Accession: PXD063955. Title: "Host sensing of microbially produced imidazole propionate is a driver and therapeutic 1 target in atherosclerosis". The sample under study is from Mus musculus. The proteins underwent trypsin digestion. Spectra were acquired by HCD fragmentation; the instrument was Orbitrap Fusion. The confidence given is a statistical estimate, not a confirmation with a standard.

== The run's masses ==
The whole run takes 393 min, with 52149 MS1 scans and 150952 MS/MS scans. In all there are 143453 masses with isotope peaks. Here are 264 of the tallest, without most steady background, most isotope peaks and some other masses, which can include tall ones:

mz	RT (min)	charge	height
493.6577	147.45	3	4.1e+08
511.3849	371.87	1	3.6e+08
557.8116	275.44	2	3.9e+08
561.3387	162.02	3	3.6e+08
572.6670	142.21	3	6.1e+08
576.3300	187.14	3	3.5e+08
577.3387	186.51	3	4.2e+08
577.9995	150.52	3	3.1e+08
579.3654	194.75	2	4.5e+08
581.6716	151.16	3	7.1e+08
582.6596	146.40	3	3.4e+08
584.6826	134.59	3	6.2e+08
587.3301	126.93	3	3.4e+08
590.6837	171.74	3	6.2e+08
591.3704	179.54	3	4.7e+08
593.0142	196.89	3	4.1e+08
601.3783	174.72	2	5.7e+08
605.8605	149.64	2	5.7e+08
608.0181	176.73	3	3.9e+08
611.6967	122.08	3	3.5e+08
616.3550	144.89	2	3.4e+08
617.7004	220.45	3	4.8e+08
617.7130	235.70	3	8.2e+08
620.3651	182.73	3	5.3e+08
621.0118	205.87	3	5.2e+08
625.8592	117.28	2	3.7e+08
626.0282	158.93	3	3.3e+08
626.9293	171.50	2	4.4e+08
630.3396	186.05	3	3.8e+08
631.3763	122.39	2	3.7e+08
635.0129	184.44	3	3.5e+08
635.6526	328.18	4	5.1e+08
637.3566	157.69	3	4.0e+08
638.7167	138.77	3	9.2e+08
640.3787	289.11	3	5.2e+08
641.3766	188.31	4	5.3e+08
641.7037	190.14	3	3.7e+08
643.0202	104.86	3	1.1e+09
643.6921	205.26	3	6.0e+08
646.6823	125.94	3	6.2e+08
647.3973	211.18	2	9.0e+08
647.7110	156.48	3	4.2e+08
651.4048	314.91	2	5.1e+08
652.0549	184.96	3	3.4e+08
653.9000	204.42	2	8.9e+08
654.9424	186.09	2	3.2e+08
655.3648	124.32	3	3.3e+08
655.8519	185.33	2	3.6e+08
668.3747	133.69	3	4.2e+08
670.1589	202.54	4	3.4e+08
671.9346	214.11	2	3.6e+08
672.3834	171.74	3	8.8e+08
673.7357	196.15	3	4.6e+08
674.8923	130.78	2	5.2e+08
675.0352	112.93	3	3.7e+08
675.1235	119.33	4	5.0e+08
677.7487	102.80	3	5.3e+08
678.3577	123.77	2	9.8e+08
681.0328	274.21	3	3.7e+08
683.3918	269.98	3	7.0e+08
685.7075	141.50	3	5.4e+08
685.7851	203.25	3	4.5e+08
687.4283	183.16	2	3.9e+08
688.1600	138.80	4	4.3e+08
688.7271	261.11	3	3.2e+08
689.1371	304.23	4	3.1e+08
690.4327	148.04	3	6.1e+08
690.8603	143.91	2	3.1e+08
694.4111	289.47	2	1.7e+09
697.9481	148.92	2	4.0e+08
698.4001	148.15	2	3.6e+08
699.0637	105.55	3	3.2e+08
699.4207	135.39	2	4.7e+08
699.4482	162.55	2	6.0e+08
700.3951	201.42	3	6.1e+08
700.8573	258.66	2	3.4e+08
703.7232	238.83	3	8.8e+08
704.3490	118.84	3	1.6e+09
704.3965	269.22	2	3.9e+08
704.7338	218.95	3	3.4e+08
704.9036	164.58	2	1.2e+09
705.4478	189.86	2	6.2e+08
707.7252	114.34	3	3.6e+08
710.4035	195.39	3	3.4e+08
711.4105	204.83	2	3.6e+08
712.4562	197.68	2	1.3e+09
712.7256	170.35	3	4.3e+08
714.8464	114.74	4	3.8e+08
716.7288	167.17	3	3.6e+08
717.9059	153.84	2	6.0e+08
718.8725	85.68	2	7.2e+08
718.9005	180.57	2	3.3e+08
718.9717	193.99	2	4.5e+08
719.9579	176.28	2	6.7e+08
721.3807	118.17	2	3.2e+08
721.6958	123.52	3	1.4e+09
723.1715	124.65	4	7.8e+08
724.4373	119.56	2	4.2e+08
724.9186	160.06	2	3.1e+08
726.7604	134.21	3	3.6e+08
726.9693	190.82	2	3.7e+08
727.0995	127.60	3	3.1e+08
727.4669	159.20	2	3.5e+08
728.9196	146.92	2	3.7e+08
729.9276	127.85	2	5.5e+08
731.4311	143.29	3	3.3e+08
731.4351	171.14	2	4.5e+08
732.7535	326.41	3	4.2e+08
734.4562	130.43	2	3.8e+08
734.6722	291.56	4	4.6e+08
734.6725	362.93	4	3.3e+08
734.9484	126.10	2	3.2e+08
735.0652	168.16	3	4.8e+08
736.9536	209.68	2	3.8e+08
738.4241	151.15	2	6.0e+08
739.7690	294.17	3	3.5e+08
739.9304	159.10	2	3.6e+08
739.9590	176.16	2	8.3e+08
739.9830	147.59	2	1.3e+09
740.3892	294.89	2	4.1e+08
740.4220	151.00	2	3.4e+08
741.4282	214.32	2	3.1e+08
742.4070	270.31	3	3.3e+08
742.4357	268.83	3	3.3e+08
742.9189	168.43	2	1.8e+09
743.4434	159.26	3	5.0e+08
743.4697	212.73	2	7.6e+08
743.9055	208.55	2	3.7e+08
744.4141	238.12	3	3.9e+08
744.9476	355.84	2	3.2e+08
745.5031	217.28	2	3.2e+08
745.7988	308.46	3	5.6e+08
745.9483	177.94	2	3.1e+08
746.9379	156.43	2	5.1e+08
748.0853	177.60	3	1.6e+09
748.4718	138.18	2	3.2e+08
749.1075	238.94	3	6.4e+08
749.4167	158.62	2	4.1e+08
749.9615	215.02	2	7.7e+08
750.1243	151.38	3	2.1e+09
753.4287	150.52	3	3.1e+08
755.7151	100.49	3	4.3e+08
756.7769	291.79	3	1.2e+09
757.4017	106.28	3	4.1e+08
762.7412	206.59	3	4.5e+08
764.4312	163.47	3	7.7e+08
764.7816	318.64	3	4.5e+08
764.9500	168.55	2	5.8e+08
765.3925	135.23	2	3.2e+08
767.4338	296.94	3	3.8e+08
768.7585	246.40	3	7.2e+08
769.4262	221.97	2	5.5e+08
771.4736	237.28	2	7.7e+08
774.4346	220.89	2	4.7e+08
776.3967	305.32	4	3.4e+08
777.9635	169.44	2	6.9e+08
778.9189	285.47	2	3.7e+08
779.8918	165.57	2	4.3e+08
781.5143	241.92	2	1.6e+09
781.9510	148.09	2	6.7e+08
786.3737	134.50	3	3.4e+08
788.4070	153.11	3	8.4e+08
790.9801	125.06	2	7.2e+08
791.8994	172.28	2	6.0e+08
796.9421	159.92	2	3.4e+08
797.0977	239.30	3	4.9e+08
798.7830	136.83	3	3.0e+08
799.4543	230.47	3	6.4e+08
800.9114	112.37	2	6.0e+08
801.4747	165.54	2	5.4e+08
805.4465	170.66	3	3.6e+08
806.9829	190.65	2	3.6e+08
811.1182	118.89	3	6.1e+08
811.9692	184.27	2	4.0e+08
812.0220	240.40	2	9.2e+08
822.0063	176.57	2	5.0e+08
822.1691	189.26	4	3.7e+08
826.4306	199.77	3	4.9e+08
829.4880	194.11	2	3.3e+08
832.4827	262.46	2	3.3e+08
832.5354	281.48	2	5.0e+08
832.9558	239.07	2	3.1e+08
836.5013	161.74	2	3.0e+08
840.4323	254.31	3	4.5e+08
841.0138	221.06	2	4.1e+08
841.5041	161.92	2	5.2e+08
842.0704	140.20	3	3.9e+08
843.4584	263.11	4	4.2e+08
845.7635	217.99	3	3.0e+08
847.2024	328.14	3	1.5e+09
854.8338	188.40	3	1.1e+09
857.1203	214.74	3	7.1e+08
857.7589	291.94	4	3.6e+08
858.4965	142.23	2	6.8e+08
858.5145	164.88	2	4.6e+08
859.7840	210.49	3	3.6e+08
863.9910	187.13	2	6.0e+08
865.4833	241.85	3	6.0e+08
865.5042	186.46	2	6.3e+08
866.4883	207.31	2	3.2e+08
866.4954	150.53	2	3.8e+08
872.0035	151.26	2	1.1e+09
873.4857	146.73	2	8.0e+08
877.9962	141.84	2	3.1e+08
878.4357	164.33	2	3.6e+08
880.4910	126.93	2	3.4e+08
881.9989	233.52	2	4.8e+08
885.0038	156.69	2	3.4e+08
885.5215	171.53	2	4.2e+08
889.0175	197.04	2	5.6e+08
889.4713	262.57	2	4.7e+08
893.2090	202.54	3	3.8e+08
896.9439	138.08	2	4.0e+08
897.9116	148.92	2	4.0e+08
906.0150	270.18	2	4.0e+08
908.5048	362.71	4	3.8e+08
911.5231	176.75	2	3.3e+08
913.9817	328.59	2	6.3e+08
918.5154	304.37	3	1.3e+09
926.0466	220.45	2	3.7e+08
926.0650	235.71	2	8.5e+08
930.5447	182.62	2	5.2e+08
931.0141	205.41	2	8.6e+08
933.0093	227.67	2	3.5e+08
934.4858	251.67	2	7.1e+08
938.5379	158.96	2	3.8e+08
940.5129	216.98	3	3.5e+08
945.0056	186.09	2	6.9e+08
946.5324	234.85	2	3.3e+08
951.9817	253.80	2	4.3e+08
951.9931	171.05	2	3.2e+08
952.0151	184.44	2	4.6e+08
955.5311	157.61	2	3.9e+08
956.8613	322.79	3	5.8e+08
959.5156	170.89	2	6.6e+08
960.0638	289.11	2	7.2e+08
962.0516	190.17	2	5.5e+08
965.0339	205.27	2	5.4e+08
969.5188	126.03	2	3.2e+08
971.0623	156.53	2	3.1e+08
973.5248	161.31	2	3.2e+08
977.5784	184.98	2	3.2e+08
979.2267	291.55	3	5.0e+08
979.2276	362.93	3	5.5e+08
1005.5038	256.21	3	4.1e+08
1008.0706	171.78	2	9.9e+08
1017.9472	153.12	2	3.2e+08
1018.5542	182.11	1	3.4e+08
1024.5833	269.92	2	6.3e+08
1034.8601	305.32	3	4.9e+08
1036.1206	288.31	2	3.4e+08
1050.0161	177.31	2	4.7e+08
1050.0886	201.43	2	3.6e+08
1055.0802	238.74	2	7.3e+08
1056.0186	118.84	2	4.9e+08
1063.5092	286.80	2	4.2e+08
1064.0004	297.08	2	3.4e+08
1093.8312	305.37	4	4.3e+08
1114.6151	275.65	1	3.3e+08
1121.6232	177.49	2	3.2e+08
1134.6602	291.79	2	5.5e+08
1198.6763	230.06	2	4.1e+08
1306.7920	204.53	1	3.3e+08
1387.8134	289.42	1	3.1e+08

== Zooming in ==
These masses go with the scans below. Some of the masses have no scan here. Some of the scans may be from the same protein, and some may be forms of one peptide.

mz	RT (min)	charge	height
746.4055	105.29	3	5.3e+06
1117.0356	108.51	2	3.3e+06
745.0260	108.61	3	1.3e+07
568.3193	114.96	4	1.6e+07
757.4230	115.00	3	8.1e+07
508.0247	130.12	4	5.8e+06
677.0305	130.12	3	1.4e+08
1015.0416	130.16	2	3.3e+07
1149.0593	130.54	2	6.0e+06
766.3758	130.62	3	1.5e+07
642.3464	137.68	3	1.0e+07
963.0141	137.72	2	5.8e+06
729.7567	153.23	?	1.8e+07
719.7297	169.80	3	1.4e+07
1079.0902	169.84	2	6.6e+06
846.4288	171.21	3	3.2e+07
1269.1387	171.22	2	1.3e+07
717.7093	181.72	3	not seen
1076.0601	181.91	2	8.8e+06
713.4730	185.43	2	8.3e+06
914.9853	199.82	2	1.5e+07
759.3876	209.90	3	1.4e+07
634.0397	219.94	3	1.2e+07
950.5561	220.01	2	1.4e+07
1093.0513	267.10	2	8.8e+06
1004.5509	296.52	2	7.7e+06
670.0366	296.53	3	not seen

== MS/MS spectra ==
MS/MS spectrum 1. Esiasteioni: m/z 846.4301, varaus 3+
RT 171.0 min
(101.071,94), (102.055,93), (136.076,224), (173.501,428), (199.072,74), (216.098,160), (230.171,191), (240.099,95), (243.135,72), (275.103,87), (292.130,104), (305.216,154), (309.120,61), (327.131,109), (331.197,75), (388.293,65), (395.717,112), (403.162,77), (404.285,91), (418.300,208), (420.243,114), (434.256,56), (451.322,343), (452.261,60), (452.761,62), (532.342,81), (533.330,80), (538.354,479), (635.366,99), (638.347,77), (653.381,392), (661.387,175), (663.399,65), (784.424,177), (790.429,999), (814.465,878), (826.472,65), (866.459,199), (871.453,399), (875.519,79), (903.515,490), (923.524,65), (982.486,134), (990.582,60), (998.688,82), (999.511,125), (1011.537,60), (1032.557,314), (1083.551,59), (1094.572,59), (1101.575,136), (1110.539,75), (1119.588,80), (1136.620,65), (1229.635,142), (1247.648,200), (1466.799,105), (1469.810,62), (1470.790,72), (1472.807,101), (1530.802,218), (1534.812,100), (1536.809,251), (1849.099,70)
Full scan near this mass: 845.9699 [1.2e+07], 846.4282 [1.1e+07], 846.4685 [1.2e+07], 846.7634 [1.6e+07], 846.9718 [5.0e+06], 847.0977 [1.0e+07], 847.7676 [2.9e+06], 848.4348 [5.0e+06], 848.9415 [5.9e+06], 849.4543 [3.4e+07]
Rank 1: [TMTpro]-INEELESQYQQSMDSK[TMTpro]
Probability: 99%
Runners-up: none in contention
Labelled peaks: 101.071 (Q immonium), 102.055 (E immonium), 136.076 (Y immonium), 216.098 (internal SQ), 243.135 (internal EL), 292.130 (internal QY), 305.216 (intact tag), 418.300 (b1), 451.322 (y1), 532.342 (b2), 538.354 (y2), 635.366 (y3-H2O), 653.381 (y3), 661.387 (b3), 784.424 (y4), 790.429 (b4), 871.453 (y5), 875.519 (a5), 903.515 (b5), 982.486 (y6-NH3), 999.511 (y6), 1032.557 (b6), 1101.575 (b7-H2O), 1110.539 (y7-NH3), 1119.588 (b7), 1229.635 (b8-H2O), 1247.648 (b8)

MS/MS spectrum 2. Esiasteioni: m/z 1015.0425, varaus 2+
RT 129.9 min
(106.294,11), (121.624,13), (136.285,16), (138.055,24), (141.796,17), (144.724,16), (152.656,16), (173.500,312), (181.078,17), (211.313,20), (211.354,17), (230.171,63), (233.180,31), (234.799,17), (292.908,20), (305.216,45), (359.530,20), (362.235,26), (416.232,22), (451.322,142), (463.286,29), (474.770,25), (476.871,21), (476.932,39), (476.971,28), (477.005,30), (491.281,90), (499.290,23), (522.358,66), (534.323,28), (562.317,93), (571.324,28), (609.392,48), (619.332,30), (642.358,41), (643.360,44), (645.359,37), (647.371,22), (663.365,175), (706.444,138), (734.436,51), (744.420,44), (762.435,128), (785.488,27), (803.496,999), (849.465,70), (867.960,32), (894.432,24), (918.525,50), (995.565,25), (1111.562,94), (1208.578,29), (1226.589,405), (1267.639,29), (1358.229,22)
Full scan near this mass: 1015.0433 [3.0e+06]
Rank 1: [TMTpro]-GEATVSFDDPPSAK[TMTpro]
Probability: 99%
Runners-up: none in contention
Labelled peaks: 305.216 (intact tag), 362.235 (b1), 451.322 (y1), 463.286 (a2), 491.281 (b2), 522.358 (y2), 534.323 (a3), 562.317 (b3), 609.392 (y3), 645.359 (b4-H2O), 663.365 (b4), 706.444 (y4), 734.436 (a5), 744.420 (b5-H2O), 762.435 (b5), 785.488 (y5-H2O), 803.496 (y5), 849.465 (b6), 918.525 (y6), 1111.562 (b8), 1208.578 (b9-H2O), 1226.589 (b9)

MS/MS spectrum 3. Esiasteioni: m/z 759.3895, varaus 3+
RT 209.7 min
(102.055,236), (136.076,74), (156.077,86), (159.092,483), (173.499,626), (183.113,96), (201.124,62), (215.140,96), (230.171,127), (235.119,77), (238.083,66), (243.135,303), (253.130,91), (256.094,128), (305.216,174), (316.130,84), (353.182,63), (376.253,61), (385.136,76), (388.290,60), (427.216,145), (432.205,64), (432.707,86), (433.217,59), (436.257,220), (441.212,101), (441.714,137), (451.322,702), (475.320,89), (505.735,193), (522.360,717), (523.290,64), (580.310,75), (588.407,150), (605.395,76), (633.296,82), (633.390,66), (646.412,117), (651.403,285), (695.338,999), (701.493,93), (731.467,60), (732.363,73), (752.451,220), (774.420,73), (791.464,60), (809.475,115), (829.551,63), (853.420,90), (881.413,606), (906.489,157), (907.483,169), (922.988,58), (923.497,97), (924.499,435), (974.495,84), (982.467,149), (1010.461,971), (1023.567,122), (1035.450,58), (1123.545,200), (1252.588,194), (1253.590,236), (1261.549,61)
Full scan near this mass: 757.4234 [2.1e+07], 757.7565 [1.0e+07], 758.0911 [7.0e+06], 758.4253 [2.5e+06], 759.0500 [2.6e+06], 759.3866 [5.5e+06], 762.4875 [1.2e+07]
Rank 1: no confident match

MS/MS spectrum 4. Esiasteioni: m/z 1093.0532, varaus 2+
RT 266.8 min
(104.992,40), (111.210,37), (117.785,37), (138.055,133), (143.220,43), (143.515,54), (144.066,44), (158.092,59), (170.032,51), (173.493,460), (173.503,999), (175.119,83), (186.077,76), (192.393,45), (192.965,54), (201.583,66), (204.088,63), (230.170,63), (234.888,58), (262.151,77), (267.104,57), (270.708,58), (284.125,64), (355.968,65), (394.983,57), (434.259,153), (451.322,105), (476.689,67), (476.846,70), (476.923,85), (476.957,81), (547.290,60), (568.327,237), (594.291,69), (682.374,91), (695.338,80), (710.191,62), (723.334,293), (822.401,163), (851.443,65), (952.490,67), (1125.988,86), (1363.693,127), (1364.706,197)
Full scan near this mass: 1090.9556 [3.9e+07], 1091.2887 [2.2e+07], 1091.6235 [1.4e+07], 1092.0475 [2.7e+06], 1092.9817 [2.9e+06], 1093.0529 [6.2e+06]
Rank 1: [TMTpro]-EC[Carbamidomethyl]EVPNSLTPADVFFR
Probability: 99%
Runners-up: none in contention
Labelled peaks: 158.092 (y1-NH3), 175.119 (y1), 284.125 (internal PAD), 434.259 (b1), 568.327 (y4), 594.291 (b2), 695.338 (a3), 723.334 (b3), 822.401 (b4), 851.443 (y7), 952.490 (y8), 1363.693 (y12), 1364.706 (y12 13C)

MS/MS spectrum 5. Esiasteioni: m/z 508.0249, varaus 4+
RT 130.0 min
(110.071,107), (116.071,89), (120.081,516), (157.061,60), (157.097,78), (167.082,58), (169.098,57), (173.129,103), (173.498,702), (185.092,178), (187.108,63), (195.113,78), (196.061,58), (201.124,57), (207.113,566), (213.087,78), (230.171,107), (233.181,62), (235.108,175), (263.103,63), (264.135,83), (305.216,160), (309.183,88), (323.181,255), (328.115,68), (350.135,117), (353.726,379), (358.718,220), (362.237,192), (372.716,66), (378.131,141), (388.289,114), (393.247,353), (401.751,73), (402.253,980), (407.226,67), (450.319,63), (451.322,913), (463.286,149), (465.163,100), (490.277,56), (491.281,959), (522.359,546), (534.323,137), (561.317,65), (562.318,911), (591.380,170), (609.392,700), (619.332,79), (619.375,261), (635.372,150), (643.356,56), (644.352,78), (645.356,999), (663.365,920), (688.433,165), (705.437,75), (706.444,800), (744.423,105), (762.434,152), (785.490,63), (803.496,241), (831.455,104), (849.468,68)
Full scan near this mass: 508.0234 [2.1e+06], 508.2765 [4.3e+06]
Same neutral mass as scan 2, at another charge and at about the same time. The peaks in common include that scan's b4, b5, b6, y1, y2, y3, y4 and y5.
Rank 1: [TMTpro]-GEATVSFDDPPSAK[TMTpro]
Probability: 99%
Runners-up: none in contention
Labelled peaks: 120.081 (F immonium), 157.097 (internal PS-CO), 167.082 (internal PS-H2O), 169.098 (internal VS-H2O), 173.129 (internal TV-CO), 185.092 (internal PS), 187.108 (internal VS), 195.113 (internal PP), 201.124 (internal TV), 207.113 (internal SF-CO), 213.087 (internal DP), 235.108 (internal SF), 263.103 (internal FD), 305.216 (intact tag), 328.115 (internal DDP), 350.135 (internal SFD), 353.726 (y4++), 362.237 (b1), 378.131 (internal FDD), 393.247 (y5-H2O++), 402.253 (y5++), 451.322 (y1), 463.286 (a2), 465.163 (internal SFDD), 491.281 (b2), 522.359 (y2), 534.323 (a3), 562.318 (b3), 591.380 (y3-H2O), 609.392 (y3), 635.372 (a4), 645.356 (b4-H2O), 663.365 (b4), 688.433 (y4-H2O), 706.444 (y4), 744.423 (b5-H2O), 762.434 (b5), 785.490 (y5-H2O), 803.496 (y5), 831.455 (b6-H2O), 849.468 (b6)

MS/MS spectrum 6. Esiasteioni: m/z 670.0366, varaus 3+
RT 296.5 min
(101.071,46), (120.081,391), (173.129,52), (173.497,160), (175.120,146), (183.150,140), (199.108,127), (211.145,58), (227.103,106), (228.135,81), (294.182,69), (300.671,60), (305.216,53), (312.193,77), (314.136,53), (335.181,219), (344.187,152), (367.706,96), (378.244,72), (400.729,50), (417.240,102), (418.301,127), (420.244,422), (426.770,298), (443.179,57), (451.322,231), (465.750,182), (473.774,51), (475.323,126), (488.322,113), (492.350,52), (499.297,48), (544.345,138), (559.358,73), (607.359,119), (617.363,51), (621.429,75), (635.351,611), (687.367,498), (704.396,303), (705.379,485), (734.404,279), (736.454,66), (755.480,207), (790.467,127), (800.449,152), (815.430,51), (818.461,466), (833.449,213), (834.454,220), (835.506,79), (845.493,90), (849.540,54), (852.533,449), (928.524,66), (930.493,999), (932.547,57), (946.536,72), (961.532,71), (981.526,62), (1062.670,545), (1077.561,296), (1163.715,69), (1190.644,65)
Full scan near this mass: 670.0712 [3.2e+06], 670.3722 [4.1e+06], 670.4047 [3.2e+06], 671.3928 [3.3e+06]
Rank 1: [TMTpro]-DPTSLLFPESELSIR
Probability: 99%
Runners-up: none in contention
Labelled peaks: 120.081 (F immonium), 175.120 (y1), 199.108 (internal PT), 227.103 (internal PE), 300.671 (y5-NH3++), 305.216 (intact tag), 314.136 (internal PES), 344.187 (y6-NH3++), 420.244 (b1), 443.179 (internal PESE), 465.750 (y8++), 488.322 (y4), 617.363 (y5), 687.367 (b4-H2O), 704.396 (y6), 705.379 (b4), 790.467 (a5), 800.449 (b5-H2O), 815.430 (y7-H2O), 818.461 (b5), 930.493 (y8), 1077.561 (y9), 1190.644 (y10)

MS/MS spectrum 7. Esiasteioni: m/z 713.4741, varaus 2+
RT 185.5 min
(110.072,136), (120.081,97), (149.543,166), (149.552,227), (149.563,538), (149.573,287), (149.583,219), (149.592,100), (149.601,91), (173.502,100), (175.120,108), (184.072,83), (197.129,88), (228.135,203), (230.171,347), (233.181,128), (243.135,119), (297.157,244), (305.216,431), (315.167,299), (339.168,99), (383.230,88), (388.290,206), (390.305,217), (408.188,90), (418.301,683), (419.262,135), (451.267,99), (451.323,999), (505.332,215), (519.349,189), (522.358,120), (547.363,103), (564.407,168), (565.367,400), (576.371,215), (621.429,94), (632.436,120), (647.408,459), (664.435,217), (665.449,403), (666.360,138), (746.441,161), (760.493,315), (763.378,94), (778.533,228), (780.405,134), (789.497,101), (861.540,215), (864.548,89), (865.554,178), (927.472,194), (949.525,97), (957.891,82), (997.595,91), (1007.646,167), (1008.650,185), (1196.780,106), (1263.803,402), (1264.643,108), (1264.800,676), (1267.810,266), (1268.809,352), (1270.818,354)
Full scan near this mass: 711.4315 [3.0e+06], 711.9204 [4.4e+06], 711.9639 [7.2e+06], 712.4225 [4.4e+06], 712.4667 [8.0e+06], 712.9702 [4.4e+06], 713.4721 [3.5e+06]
Rank 1: [TMTpro]-LSAAITLK[TMTpro] with an M+1 precursor
Probability: 99%
Runners-up: none in contention
Labelled peaks: 305.216 (intact tag), 390.305 (a1), 418.301 (b1), 451.323 (y1), 505.332 (b2), 564.407 (y2), 576.371 (b3), 647.408 (b4), 665.449 (y3), 760.493 (b5), 778.533 (y4), 861.540 (b6), 1007.646 (y7), 1008.650 (y7 13C)

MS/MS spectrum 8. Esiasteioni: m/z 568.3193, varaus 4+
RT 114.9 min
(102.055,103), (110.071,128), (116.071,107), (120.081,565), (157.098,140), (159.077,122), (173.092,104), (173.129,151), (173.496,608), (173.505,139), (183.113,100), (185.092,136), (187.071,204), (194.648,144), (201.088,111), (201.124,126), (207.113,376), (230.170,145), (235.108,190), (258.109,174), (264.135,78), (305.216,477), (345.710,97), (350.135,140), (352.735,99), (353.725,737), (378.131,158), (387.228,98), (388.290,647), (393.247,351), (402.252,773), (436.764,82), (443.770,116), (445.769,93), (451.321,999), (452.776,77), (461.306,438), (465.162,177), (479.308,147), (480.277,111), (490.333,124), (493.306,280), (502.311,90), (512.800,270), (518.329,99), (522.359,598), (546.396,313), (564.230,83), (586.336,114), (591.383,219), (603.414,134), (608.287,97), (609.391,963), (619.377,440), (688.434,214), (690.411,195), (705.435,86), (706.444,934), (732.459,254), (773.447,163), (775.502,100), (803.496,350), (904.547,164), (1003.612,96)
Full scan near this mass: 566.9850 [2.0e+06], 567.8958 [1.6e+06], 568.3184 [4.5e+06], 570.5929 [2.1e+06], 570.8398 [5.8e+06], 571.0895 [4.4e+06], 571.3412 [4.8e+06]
Relative to scan 5, this peptide measures about 241.18 Da heavier. Shared peaks include scan 5's y1, y2, y3, y4 and y4++. Shifted by that mass: scan 5's b1 to 603.414 (b3 here), b2 to 732.459 (b4 here), b3 to 803.496 (b5 here), b4 to 904.547 (b6 here), b5 to 1003.612 (b7 here).
Rank 1: LK[TMTpro]GEATVSFDDPPSAK[TMTpro]
Probability: 99%
Runners-up: none in contention
Labelled peaks: 102.055 (E immonium), 120.081 (F immonium), 157.098 (internal PS-CO), 159.077 (internal SA), 173.092 (internal AT), 173.129 (internal TV-CO), 183.113 (internal TV-H2O), 185.092 (internal PS), 187.071 (internal GE), 201.088 (internal EA), 201.124 (internal TV), 207.113 (internal SF-CO), 235.108 (internal SF), 258.109 (internal GEA), 305.216 (intact tag), 350.135 (internal SFD), 353.725 (y4++), 378.131 (internal FDD), 393.247 (b5-H2O++), 402.252 (b5++), 443.770 (b6-H2O++), 451.321 (y1), 452.776 (b6++), 465.162 (internal SFDD), 490.333 (internal K[TMTpro]G), 493.306 (b7-H2O++), 502.311 (b7++), 522.359 (y2), 546.396 (b2), 591.383 (y3-H2O), 603.414 (b3), 609.391 (y3), 619.377 (internal K[TMTpro]GE), 688.434 (y4-H2O), 690.411 (internal K[TMTpro]GEA), 706.444 (y4), 732.459 (b4), 775.502 (a5), 803.496 (b5), 904.547 (b6), 1003.612 (b7)

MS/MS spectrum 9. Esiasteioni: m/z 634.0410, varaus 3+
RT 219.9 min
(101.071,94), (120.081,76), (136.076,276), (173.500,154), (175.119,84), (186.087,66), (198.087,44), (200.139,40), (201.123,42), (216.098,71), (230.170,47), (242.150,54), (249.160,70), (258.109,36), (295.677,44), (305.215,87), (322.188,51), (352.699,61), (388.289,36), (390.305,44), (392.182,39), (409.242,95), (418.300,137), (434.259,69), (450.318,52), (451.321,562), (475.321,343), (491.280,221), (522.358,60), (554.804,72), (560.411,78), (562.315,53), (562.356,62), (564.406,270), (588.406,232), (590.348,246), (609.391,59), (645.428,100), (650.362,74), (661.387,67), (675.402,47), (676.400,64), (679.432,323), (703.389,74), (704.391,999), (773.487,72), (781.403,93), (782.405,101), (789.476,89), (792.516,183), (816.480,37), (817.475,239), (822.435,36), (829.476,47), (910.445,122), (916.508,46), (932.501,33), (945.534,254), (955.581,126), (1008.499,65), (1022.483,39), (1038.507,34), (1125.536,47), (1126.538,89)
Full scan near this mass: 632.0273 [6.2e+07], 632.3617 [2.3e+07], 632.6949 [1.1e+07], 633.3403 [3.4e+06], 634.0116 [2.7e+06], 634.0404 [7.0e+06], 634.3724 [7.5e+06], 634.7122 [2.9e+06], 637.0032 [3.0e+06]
Rank 1: [TMTpro]-EGVNIQYLDLK[TMTpro]
Probability: 99%
Runners-up: none in contention
Labelled peaks: 101.071 (Q immonium), 136.076 (Y immonium), 242.150 (internal IQ), 305.215 (intact tag), 392.182 (internal YLD), 434.259 (b1), 451.321 (y1), 491.280 (b2), 562.356 (a3), 564.406 (y2), 590.348 (b3), 676.400 (a4), 679.432 (y3), 704.391 (b4), 789.476 (a5), 792.516 (y4), 817.475 (b5), 945.534 (b6), 955.581 (y5)

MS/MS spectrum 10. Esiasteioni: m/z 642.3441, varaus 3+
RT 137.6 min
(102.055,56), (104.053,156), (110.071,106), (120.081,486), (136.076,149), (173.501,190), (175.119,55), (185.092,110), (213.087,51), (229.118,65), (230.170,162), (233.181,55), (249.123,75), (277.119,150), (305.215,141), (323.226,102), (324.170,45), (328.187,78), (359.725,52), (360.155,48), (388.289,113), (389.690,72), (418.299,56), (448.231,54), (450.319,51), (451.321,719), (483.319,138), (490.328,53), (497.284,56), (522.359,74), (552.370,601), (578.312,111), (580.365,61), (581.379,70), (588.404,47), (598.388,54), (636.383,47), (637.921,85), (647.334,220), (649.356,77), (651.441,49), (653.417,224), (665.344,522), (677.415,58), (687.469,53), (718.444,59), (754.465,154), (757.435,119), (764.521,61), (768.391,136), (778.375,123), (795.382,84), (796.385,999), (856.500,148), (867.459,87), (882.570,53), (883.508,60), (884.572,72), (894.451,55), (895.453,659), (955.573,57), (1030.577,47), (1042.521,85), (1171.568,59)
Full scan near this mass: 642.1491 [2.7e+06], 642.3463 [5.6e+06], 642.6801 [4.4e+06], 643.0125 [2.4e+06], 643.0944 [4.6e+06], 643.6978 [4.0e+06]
Rank 1: [TMTpro]-GSESMVFETTTK[TMTpro]
Probability: 99%
Runners-up: none in contention
Labelled peaks: 102.055 (E immonium), 104.053 (M immonium), 120.081 (F immonium), 249.123 (internal FE-CO), 277.119 (internal FE), 305.215 (intact tag), 451.321 (y1), 552.370 (y2), 578.312 (b3), 647.334 (b4-H2O), 653.417 (y3), 665.344 (b4), 754.465 (y4), 768.391 (a5), 778.375 (b5-H2O), 796.385 (b5), 867.459 (a6), 883.508 (y5), 895.453 (b6), 1030.577 (y6), 1042.521 (b7), 1171.568 (b8)

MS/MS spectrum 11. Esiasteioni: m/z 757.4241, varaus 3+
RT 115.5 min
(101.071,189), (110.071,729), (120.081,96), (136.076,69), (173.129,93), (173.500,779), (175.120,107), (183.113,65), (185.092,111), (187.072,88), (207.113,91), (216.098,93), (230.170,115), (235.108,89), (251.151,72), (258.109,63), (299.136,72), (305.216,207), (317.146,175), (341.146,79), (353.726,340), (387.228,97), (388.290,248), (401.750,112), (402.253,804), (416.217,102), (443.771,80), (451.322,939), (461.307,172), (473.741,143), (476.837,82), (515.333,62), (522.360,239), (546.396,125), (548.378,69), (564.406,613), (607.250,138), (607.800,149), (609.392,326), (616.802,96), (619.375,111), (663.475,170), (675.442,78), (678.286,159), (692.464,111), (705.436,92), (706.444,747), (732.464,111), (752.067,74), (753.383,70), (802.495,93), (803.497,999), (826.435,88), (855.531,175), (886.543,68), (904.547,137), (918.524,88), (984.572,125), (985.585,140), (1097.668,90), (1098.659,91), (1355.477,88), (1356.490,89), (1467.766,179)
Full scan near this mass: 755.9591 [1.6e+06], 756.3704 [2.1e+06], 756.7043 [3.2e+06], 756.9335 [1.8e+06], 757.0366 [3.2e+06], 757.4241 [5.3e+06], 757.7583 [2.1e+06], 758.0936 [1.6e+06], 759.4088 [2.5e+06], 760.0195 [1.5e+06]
Same neutral mass as scan 8, at another charge. Recurring here: that scan's b5, b5++, b6, y1, y2, y3, y4 and y4++.
Rank 1: LK[TMTpro]GEATVSFDDPPSAK[TMTpro]
Probability: 99%
Runners-up: none in contention
Labelled peaks: 120.081 (F immonium), 185.092 (internal PS), 187.072 (internal GE), 207.113 (internal SF-CO), 235.108 (internal SF), 258.109 (internal GEA), 305.216 (intact tag), 353.726 (y4++), 402.253 (b5++), 443.771 (b6-H2O++), 451.322 (y1), 522.360 (y2), 546.396 (b2), 609.392 (y3), 619.375 (internal K[TMTpro]GE), 706.444 (y4), 732.464 (b4), 803.497 (b5), 886.543 (b6-H2O), 904.547 (b6), 918.524 (y6), 1467.766 (b11)

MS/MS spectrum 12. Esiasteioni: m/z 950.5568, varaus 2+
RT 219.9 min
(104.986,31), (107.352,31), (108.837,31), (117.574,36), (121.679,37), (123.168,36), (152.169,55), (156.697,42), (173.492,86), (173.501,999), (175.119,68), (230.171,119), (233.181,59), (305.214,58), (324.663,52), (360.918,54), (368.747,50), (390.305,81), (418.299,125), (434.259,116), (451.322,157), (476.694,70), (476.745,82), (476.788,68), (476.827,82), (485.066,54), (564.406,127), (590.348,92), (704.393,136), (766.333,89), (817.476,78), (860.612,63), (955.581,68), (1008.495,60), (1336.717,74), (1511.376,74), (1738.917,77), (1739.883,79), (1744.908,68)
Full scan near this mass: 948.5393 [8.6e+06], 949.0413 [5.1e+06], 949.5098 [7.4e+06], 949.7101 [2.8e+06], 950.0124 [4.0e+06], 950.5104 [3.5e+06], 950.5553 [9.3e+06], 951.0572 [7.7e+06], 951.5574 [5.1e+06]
Same neutral mass as scan 9, at another charge and at about the same time. The peaks in common include that scan's b1, b3, b4, b5, y1, y2 and y5.
Rank 1: [TMTpro]-EGVNIQYLDLK[TMTpro]
Probability: 99%
Runners-up: none in contention
Labelled peaks: 305.214 (intact tag), 434.259 (b1), 451.322 (y1), 564.406 (y2), 590.348 (b3), 704.393 (b4), 817.476 (b5), 955.581 (y5), 1336.717 (b9)

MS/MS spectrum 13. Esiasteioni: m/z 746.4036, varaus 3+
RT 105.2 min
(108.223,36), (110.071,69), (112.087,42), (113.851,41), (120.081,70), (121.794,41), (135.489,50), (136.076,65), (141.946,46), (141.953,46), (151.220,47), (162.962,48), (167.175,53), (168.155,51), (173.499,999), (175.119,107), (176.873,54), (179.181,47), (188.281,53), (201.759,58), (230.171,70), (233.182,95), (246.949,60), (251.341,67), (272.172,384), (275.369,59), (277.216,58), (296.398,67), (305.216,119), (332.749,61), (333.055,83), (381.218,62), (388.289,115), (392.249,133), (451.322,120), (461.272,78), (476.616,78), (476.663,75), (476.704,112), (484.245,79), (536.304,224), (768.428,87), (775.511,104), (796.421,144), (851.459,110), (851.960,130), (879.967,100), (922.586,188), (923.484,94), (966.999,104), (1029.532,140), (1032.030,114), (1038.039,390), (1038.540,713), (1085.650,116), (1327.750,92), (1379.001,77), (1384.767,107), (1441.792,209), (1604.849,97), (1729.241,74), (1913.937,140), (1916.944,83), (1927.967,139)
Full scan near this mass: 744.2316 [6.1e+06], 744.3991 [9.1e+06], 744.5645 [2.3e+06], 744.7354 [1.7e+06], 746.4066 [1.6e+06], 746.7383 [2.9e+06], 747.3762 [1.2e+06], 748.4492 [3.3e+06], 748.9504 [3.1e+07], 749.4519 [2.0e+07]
Rank 1: [TMTpro]-SSGPYGGGGQYFAK[TMTpro]PR
Probability: 99%
Runners-up: none in contention
Labelled peaks: 112.087 (R-NH3 immonium), 120.081 (F immonium), 136.076 (Y immonium), 175.119 (y1), 272.172 (y2), 305.216 (intact tag), 392.249 (b1), 461.272 (b2-H2O), 536.304 (b3), 768.428 (a5), 775.511 (y4), 796.421 (b5), 851.459 (y13++), 851.960 (y13++ 13C), 879.967 (y14++), 922.586 (y5), 923.484 (y15++), 1085.650 (y6), 1327.750 (y9), 1384.767 (y10), 1441.792 (y11), 1604.849 (y12)

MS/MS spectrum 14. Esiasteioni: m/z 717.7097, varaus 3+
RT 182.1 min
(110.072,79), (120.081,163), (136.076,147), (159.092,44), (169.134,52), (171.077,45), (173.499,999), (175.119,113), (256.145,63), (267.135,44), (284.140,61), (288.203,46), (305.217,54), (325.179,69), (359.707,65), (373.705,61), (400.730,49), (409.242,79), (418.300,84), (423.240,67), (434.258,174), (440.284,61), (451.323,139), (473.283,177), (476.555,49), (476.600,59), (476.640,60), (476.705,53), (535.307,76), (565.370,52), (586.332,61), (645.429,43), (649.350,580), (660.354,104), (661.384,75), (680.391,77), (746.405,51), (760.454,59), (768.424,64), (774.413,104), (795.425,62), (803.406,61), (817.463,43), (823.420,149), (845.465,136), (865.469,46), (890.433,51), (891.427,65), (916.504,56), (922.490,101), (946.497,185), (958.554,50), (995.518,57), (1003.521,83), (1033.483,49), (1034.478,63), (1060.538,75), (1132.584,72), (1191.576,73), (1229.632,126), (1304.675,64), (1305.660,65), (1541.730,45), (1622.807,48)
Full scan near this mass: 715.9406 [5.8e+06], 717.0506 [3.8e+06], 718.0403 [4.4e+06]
Rank 1: [TMTpro]-EPEYVPWTATSGPSGIR
Probability: 99%
Runners-up: none in contention
Labelled peaks: 136.076 (Y immonium), 159.092 (W immonium), 175.119 (y1), 288.203 (y2), 305.217 (intact tag), 434.258 (b1), 586.332 (y6), 660.354 (b3), 774.413 (y8), 795.425 (a4), 823.420 (b4), 922.490 (b5), 946.497 (y10), 1132.584 (y11), 1229.632 (y12), 1622.807 (b12)

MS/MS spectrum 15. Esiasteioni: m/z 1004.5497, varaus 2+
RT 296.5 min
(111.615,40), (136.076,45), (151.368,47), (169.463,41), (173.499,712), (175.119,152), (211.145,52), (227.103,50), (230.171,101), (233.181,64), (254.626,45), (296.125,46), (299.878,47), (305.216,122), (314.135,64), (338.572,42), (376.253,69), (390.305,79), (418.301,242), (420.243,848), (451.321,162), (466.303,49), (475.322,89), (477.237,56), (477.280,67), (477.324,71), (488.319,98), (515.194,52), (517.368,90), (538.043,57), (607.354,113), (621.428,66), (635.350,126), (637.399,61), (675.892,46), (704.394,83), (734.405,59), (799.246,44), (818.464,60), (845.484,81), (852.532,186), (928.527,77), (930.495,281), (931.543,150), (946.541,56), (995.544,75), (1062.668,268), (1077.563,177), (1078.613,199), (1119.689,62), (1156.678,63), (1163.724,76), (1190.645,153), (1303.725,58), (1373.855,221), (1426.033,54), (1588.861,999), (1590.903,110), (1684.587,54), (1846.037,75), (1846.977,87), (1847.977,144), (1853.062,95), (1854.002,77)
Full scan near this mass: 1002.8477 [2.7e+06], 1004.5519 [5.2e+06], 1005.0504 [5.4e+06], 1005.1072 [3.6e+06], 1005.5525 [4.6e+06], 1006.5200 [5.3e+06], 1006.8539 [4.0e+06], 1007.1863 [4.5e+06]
The same neutral mass as scan 6, in a different charge state and at about the same time. The peaks in common include that scan's b1, b5, y1, y4, y6, y8, y9 and y10.
Rank 1: [TMTpro]-DPTSLLFPESELSIR
Probability: 99%
Runners-up: none in contention
Labelled peaks: 175.119 (y1), 227.103 (internal PE), 296.125 (internal PES-H2O), 305.216 (intact tag), 314.135 (internal PES), 420.243 (b1), 488.319 (y4), 704.394 (y6), 818.464 (b5), 930.495 (y8), 931.543 (b6), 995.544 (precursor-H2O++), 1077.563 (y9), 1078.613 (b7), 1190.645 (y10), 1303.725 (y11), 1588.861 (y14)

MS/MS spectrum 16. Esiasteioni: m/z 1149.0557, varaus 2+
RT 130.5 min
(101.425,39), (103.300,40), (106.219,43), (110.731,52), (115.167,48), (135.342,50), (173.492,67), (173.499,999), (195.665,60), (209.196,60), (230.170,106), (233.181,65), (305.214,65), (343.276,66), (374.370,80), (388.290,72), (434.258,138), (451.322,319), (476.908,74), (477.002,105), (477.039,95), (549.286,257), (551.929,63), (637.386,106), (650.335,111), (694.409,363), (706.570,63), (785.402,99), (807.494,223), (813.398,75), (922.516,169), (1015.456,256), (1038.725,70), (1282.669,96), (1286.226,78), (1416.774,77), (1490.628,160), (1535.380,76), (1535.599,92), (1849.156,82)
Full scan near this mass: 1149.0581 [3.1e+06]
Rank 1: [TMTpro]-EDTYSDTC[Carbamidomethyl]VDLGGEK[TMTpro]
Probability: 99%
Runners-up: none in contention
Labelled peaks: 305.214 (intact tag), 434.258 (b1), 451.322 (y1), 549.286 (b2), 637.386 (y3), 650.335 (b3), 694.409 (y4), 785.402 (a4), 807.494 (y5), 813.398 (b4), 922.516 (y6), 1015.456 (b6), 1282.669 (y9), 1490.628 (b10)

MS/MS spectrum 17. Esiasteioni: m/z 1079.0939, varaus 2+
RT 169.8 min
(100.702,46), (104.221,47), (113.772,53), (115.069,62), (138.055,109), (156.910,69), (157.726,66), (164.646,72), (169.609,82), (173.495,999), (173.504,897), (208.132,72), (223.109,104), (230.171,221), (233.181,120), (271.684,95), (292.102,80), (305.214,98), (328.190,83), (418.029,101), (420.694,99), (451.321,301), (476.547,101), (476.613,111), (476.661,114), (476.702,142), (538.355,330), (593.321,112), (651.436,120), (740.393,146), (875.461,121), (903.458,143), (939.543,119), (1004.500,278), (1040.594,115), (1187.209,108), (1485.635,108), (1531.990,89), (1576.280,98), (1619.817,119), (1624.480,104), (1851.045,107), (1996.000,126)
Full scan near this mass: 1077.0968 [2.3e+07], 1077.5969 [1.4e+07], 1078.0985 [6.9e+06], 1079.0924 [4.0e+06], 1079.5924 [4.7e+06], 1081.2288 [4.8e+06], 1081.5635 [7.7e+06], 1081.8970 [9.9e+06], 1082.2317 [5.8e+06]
Rank 1: [TMTpro]-GGSSFYTLTSSNISK[TMTpro]
Probability: 99%
Runners-up: none in contention
Labelled peaks: 305.214 (intact tag), 451.321 (y1), 538.355 (y2), 593.321 (b4), 651.436 (y3), 740.393 (b5), 875.461 (a6), 903.458 (b6), 939.543 (y6), 1004.500 (b7), 1040.594 (y7), 1619.817 (b13)

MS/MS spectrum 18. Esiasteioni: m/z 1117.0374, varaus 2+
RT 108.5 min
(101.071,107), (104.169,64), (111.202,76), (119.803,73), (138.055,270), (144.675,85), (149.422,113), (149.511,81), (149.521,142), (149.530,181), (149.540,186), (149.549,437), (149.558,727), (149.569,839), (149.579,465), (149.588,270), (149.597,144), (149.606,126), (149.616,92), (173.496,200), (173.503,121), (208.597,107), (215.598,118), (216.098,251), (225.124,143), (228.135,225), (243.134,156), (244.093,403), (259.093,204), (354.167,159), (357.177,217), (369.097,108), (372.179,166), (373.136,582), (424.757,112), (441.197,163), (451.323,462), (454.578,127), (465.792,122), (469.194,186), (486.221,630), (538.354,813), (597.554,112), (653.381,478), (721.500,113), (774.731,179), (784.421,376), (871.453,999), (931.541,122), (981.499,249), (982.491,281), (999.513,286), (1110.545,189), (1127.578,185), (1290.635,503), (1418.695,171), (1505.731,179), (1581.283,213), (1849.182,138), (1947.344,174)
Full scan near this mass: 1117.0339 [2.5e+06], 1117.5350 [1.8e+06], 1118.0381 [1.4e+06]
Compared with scan 1, the neutral mass is about 304.21 Da lighter. The peaks in common include scan 1's y1, y2, y3, y4, y5 and y6. Moved by the same mass: that scan's b2 to 228.135, b3 to 357.177, b4 to 486.221.
Rank 1: INEELESQYQQSMDSK[TMTpro]
Probability: 99%
Runners-up: none in contention
Labelled peaks: 101.071 (Q immonium), 216.098 (internal SQ), 225.124 (internal EL-H2O), 228.135 (b2), 243.134 (internal EL), 244.093 (internal NE), 259.093 (internal EE), 354.167 (internal EEL-H2O), 357.177 (b3), 372.179 (internal EEL), 373.136 (internal NEE), 451.323 (y1), 469.194 (b4-NH3), 486.221 (b4), 538.354 (y2), 653.381 (y3), 784.421 (y4), 871.453 (y5), 981.499 (y6-H2O), 982.491 (y6-NH3), 999.513 (y6), 1110.545 (y7-NH3), 1127.578 (y7), 1290.635 (y8), 1418.695 (y9), 1505.731 (y10)

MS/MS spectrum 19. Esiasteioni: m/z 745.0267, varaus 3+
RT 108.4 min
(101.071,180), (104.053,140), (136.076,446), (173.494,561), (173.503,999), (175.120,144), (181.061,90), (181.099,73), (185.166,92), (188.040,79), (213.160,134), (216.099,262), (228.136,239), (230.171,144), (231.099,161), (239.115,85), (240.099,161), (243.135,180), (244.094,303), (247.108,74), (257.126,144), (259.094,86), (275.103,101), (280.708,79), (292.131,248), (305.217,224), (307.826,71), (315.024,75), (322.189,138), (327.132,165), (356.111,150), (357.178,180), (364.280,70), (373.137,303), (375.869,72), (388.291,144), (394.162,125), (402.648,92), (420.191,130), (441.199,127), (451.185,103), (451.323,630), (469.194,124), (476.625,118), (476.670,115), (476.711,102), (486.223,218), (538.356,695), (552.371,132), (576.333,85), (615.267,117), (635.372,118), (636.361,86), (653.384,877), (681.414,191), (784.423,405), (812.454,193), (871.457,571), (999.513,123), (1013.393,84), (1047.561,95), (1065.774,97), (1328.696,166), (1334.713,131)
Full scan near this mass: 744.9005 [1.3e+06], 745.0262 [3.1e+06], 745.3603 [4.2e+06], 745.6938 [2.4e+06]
The same neutral mass as scan 18, at another charge and at about the same time. Shared peaks include that scan's b3, b4, y1, y2, y3, y4, y5 and y6.
Rank 1: INEELESQYQQSMDSK[TMTpro]
Probability: 99%
Runners-up: none in contention
Labelled peaks: 101.071 (Q immonium), 104.053 (M immonium), 136.076 (Y immonium), 228.136 (b2), 305.217 (intact tag), 357.178 (b3), 373.137 (internal NEE), 420.191 (internal QYQ), 451.323 (y1), 469.194 (b4-NH3), 486.223 (b4), 538.356 (y2), 635.372 (y3-H2O), 636.361 (y3-NH3), 653.384 (y3), 784.423 (y4), 871.457 (y5), 999.513 (y6)

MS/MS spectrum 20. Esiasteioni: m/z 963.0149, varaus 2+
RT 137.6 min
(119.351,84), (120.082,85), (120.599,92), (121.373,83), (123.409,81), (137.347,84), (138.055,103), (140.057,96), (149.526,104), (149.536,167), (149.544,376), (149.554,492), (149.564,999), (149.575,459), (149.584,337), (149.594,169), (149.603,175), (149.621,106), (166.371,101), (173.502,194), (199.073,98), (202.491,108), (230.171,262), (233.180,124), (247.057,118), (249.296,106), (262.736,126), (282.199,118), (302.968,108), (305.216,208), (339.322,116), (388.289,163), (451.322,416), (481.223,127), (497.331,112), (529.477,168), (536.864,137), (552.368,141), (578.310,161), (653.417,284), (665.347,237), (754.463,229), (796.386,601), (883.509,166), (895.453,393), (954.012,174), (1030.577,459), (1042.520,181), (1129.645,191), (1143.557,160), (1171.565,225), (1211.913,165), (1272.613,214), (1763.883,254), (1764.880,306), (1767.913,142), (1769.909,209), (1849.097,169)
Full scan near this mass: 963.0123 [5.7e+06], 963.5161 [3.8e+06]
The same neutral mass as scan 10, at another charge and at about the same time. Shared peaks include that scan's b7, b8, y1, y2, y3, y4, y5 and y6.
Rank 1: [TMTpro]-GSESMVFETTTK[TMTpro]
Probability: 99%
Runners-up: none in contention
Labelled peaks: 120.082 (F immonium), 305.216 (intact tag), 451.322 (y1), 552.368 (y2), 578.310 (b3), 653.417 (y3), 665.347 (b4), 754.463 (y4), 796.386 (b5), 883.509 (y5), 895.453 (b6), 954.012 (precursor-H2O++), 1030.577 (y6), 1042.520 (b7), 1129.645 (y7), 1171.565 (b8), 1272.613 (b9)

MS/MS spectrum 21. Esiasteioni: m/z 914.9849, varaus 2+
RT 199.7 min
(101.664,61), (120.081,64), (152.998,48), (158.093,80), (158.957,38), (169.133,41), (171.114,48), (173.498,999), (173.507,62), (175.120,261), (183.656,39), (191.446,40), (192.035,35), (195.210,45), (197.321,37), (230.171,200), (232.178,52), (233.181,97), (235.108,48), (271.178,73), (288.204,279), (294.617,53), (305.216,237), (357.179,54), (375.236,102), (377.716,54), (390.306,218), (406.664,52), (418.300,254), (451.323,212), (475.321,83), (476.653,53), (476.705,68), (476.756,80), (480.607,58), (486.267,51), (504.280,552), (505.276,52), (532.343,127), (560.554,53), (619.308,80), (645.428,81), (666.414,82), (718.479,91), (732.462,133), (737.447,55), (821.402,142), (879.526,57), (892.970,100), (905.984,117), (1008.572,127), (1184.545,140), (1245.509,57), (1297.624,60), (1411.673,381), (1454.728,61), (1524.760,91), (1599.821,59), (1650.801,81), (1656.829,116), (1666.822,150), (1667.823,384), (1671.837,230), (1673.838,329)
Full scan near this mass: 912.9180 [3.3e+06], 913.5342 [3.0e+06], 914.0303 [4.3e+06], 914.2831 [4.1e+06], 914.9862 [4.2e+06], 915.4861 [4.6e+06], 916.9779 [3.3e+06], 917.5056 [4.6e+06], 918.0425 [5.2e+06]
Rank 1: [TMTpro]-IGGLSFETTDESLR
Probability: 99%
Runners-up: none in contention
Labelled peaks: 120.081 (F immonium), 158.093 (y1-NH3), 171.114 (internal GL), 175.120 (y1), 235.108 (internal SF), 271.178 (y2-NH3), 288.204 (y2), 305.216 (intact tag), 375.236 (y3), 390.306 (a1), 418.300 (b1), 475.321 (b2), 486.267 (y4-H2O), 504.280 (y4), 532.343 (b3), 619.308 (y5), 645.428 (b4), 732.462 (b5), 821.402 (y7), 879.526 (b6), 905.984 (precursor-H2O++), 1008.572 (b7), 1184.545 (y10), 1297.624 (y11), 1411.673 (y13), 1454.728 (b11)

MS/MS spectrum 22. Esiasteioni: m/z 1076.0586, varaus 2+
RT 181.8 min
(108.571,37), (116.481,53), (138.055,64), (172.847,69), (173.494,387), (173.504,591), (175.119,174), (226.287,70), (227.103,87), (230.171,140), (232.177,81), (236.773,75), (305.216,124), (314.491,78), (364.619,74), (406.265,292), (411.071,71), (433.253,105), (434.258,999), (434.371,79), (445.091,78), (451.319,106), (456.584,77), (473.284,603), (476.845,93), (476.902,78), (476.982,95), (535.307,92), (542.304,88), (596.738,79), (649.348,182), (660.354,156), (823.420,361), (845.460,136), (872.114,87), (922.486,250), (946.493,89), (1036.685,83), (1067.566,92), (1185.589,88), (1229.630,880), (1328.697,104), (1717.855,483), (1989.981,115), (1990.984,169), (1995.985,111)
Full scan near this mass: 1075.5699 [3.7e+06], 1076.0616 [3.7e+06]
The same neutral mass as scan 14, in a different charge state and at about the same time. The peaks in common include that scan's b1, b3, b4, b5, y1, y10 and y12.
Rank 1: [TMTpro]-EPEYVPWTATSGPSGIR
Probability: 90%
Runners-up: none in contention
Labelled peaks: 175.119 (y1), 227.103 (internal PE), 305.216 (intact tag), 406.265 (a1), 434.258 (b1), 660.354 (b3), 823.420 (b4), 922.486 (b5), 946.493 (y10), 1229.630 (y12), 1328.697 (y13), 1717.855 (y16)

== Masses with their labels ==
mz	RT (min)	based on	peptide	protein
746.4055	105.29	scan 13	[TMTpro]-SSGPYGGGGQYFAK[TMTpro]PR	Hnrnpa1
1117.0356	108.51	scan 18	INEELESQYQQSMDSK[TMTpro]	Smap
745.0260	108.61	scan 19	INEELESQYQQSMDSK[TMTpro]	Smap
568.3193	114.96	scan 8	LK[TMTpro]GEATVSFDDPPSAK[TMTpro]	Fus
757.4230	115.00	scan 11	LK[TMTpro]GEATVSFDDPPSAK[TMTpro]	Fus
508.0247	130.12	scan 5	[TMTpro]-GEATVSFDDPPSAK[TMTpro]	Fus
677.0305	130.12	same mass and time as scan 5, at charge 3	[TMTpro]-GEATVSFDDPPSAK[TMTpro]	Fus
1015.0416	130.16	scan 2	[TMTpro]-GEATVSFDDPPSAK[TMTpro]	Fus
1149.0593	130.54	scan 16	[TMTpro]-EDTYSDTC[Carbamidomethyl]VDLGGEK[TMTpro]	Nup133
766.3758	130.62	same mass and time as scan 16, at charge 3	[TMTpro]-EDTYSDTC[Carbamidomethyl]VDLGGEK[TMTpro]	Nup133
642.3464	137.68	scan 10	[TMTpro]-GSESMVFETTTK[TMTpro]	Nup133
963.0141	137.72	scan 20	[TMTpro]-GSESMVFETTTK[TMTpro]	Nup133
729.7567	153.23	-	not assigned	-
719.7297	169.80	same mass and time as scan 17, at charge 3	[TMTpro]-GGSSFYTLTSSNISK[TMTpro]	Nup133
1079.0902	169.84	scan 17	[TMTpro]-GGSSFYTLTSSNISK[TMTpro]	Nup133
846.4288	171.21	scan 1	[TMTpro]-INEELESQYQQSMDSK[TMTpro]	Smap
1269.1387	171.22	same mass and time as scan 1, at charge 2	[TMTpro]-INEELESQYQQSMDSK[TMTpro]	Smap
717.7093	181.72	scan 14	[TMTpro]-EPEYVPWTATSGPSGIR	Nup133
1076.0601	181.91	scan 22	[TMTpro]-EPEYVPWTATSGPSGIR	Nup133
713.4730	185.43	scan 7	[TMTpro]-LSAAITLK[TMTpro] with an M+1 precursor	Nup133
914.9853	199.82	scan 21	[TMTpro]-IGGLSFETTDESLR	Hnrnpa1
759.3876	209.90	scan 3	not assigned	-
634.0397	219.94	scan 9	[TMTpro]-EGVNIQYLDLK[TMTpro]	Nup133
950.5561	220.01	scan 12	[TMTpro]-EGVNIQYLDLK[TMTpro]	Nup133
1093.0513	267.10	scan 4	[TMTpro]-EC[Carbamidomethyl]EVPNSLTPADVFFR	Nup133
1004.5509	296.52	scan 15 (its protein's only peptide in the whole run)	[TMTpro]-DPTSLLFPESELSIR	Slc39a11 (rests on one peptide)
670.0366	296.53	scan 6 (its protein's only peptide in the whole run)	[TMTpro]-DPTSLLFPESELSIR	Slc39a11 (rests on one peptide)

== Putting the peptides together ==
- Scans 2, 5, 8 and 11: 2 peptides of RNA-binding protein FUS (Fus, P56959). These scans cover residues 326-341 of its 518 residues.
- Scans 4, 7, 9, 10, 12, 14, 16, 17, 20 and 22: 7 peptides of Nuclear pore complex protein Nup133 (Nup133, Q8R0G9). These scans cover residues 192-206, 281-295, 335-345, 497-508, 646-653, 675-690 and 758-774 of its 1155 residues.
- Scans 13 and 21: 2 peptides of Heterogeneous nuclear ribonucleoprotein A1 (Hnrnpa1, P49312). These scans cover residues 18-31 and 285-300 of its 320 residues.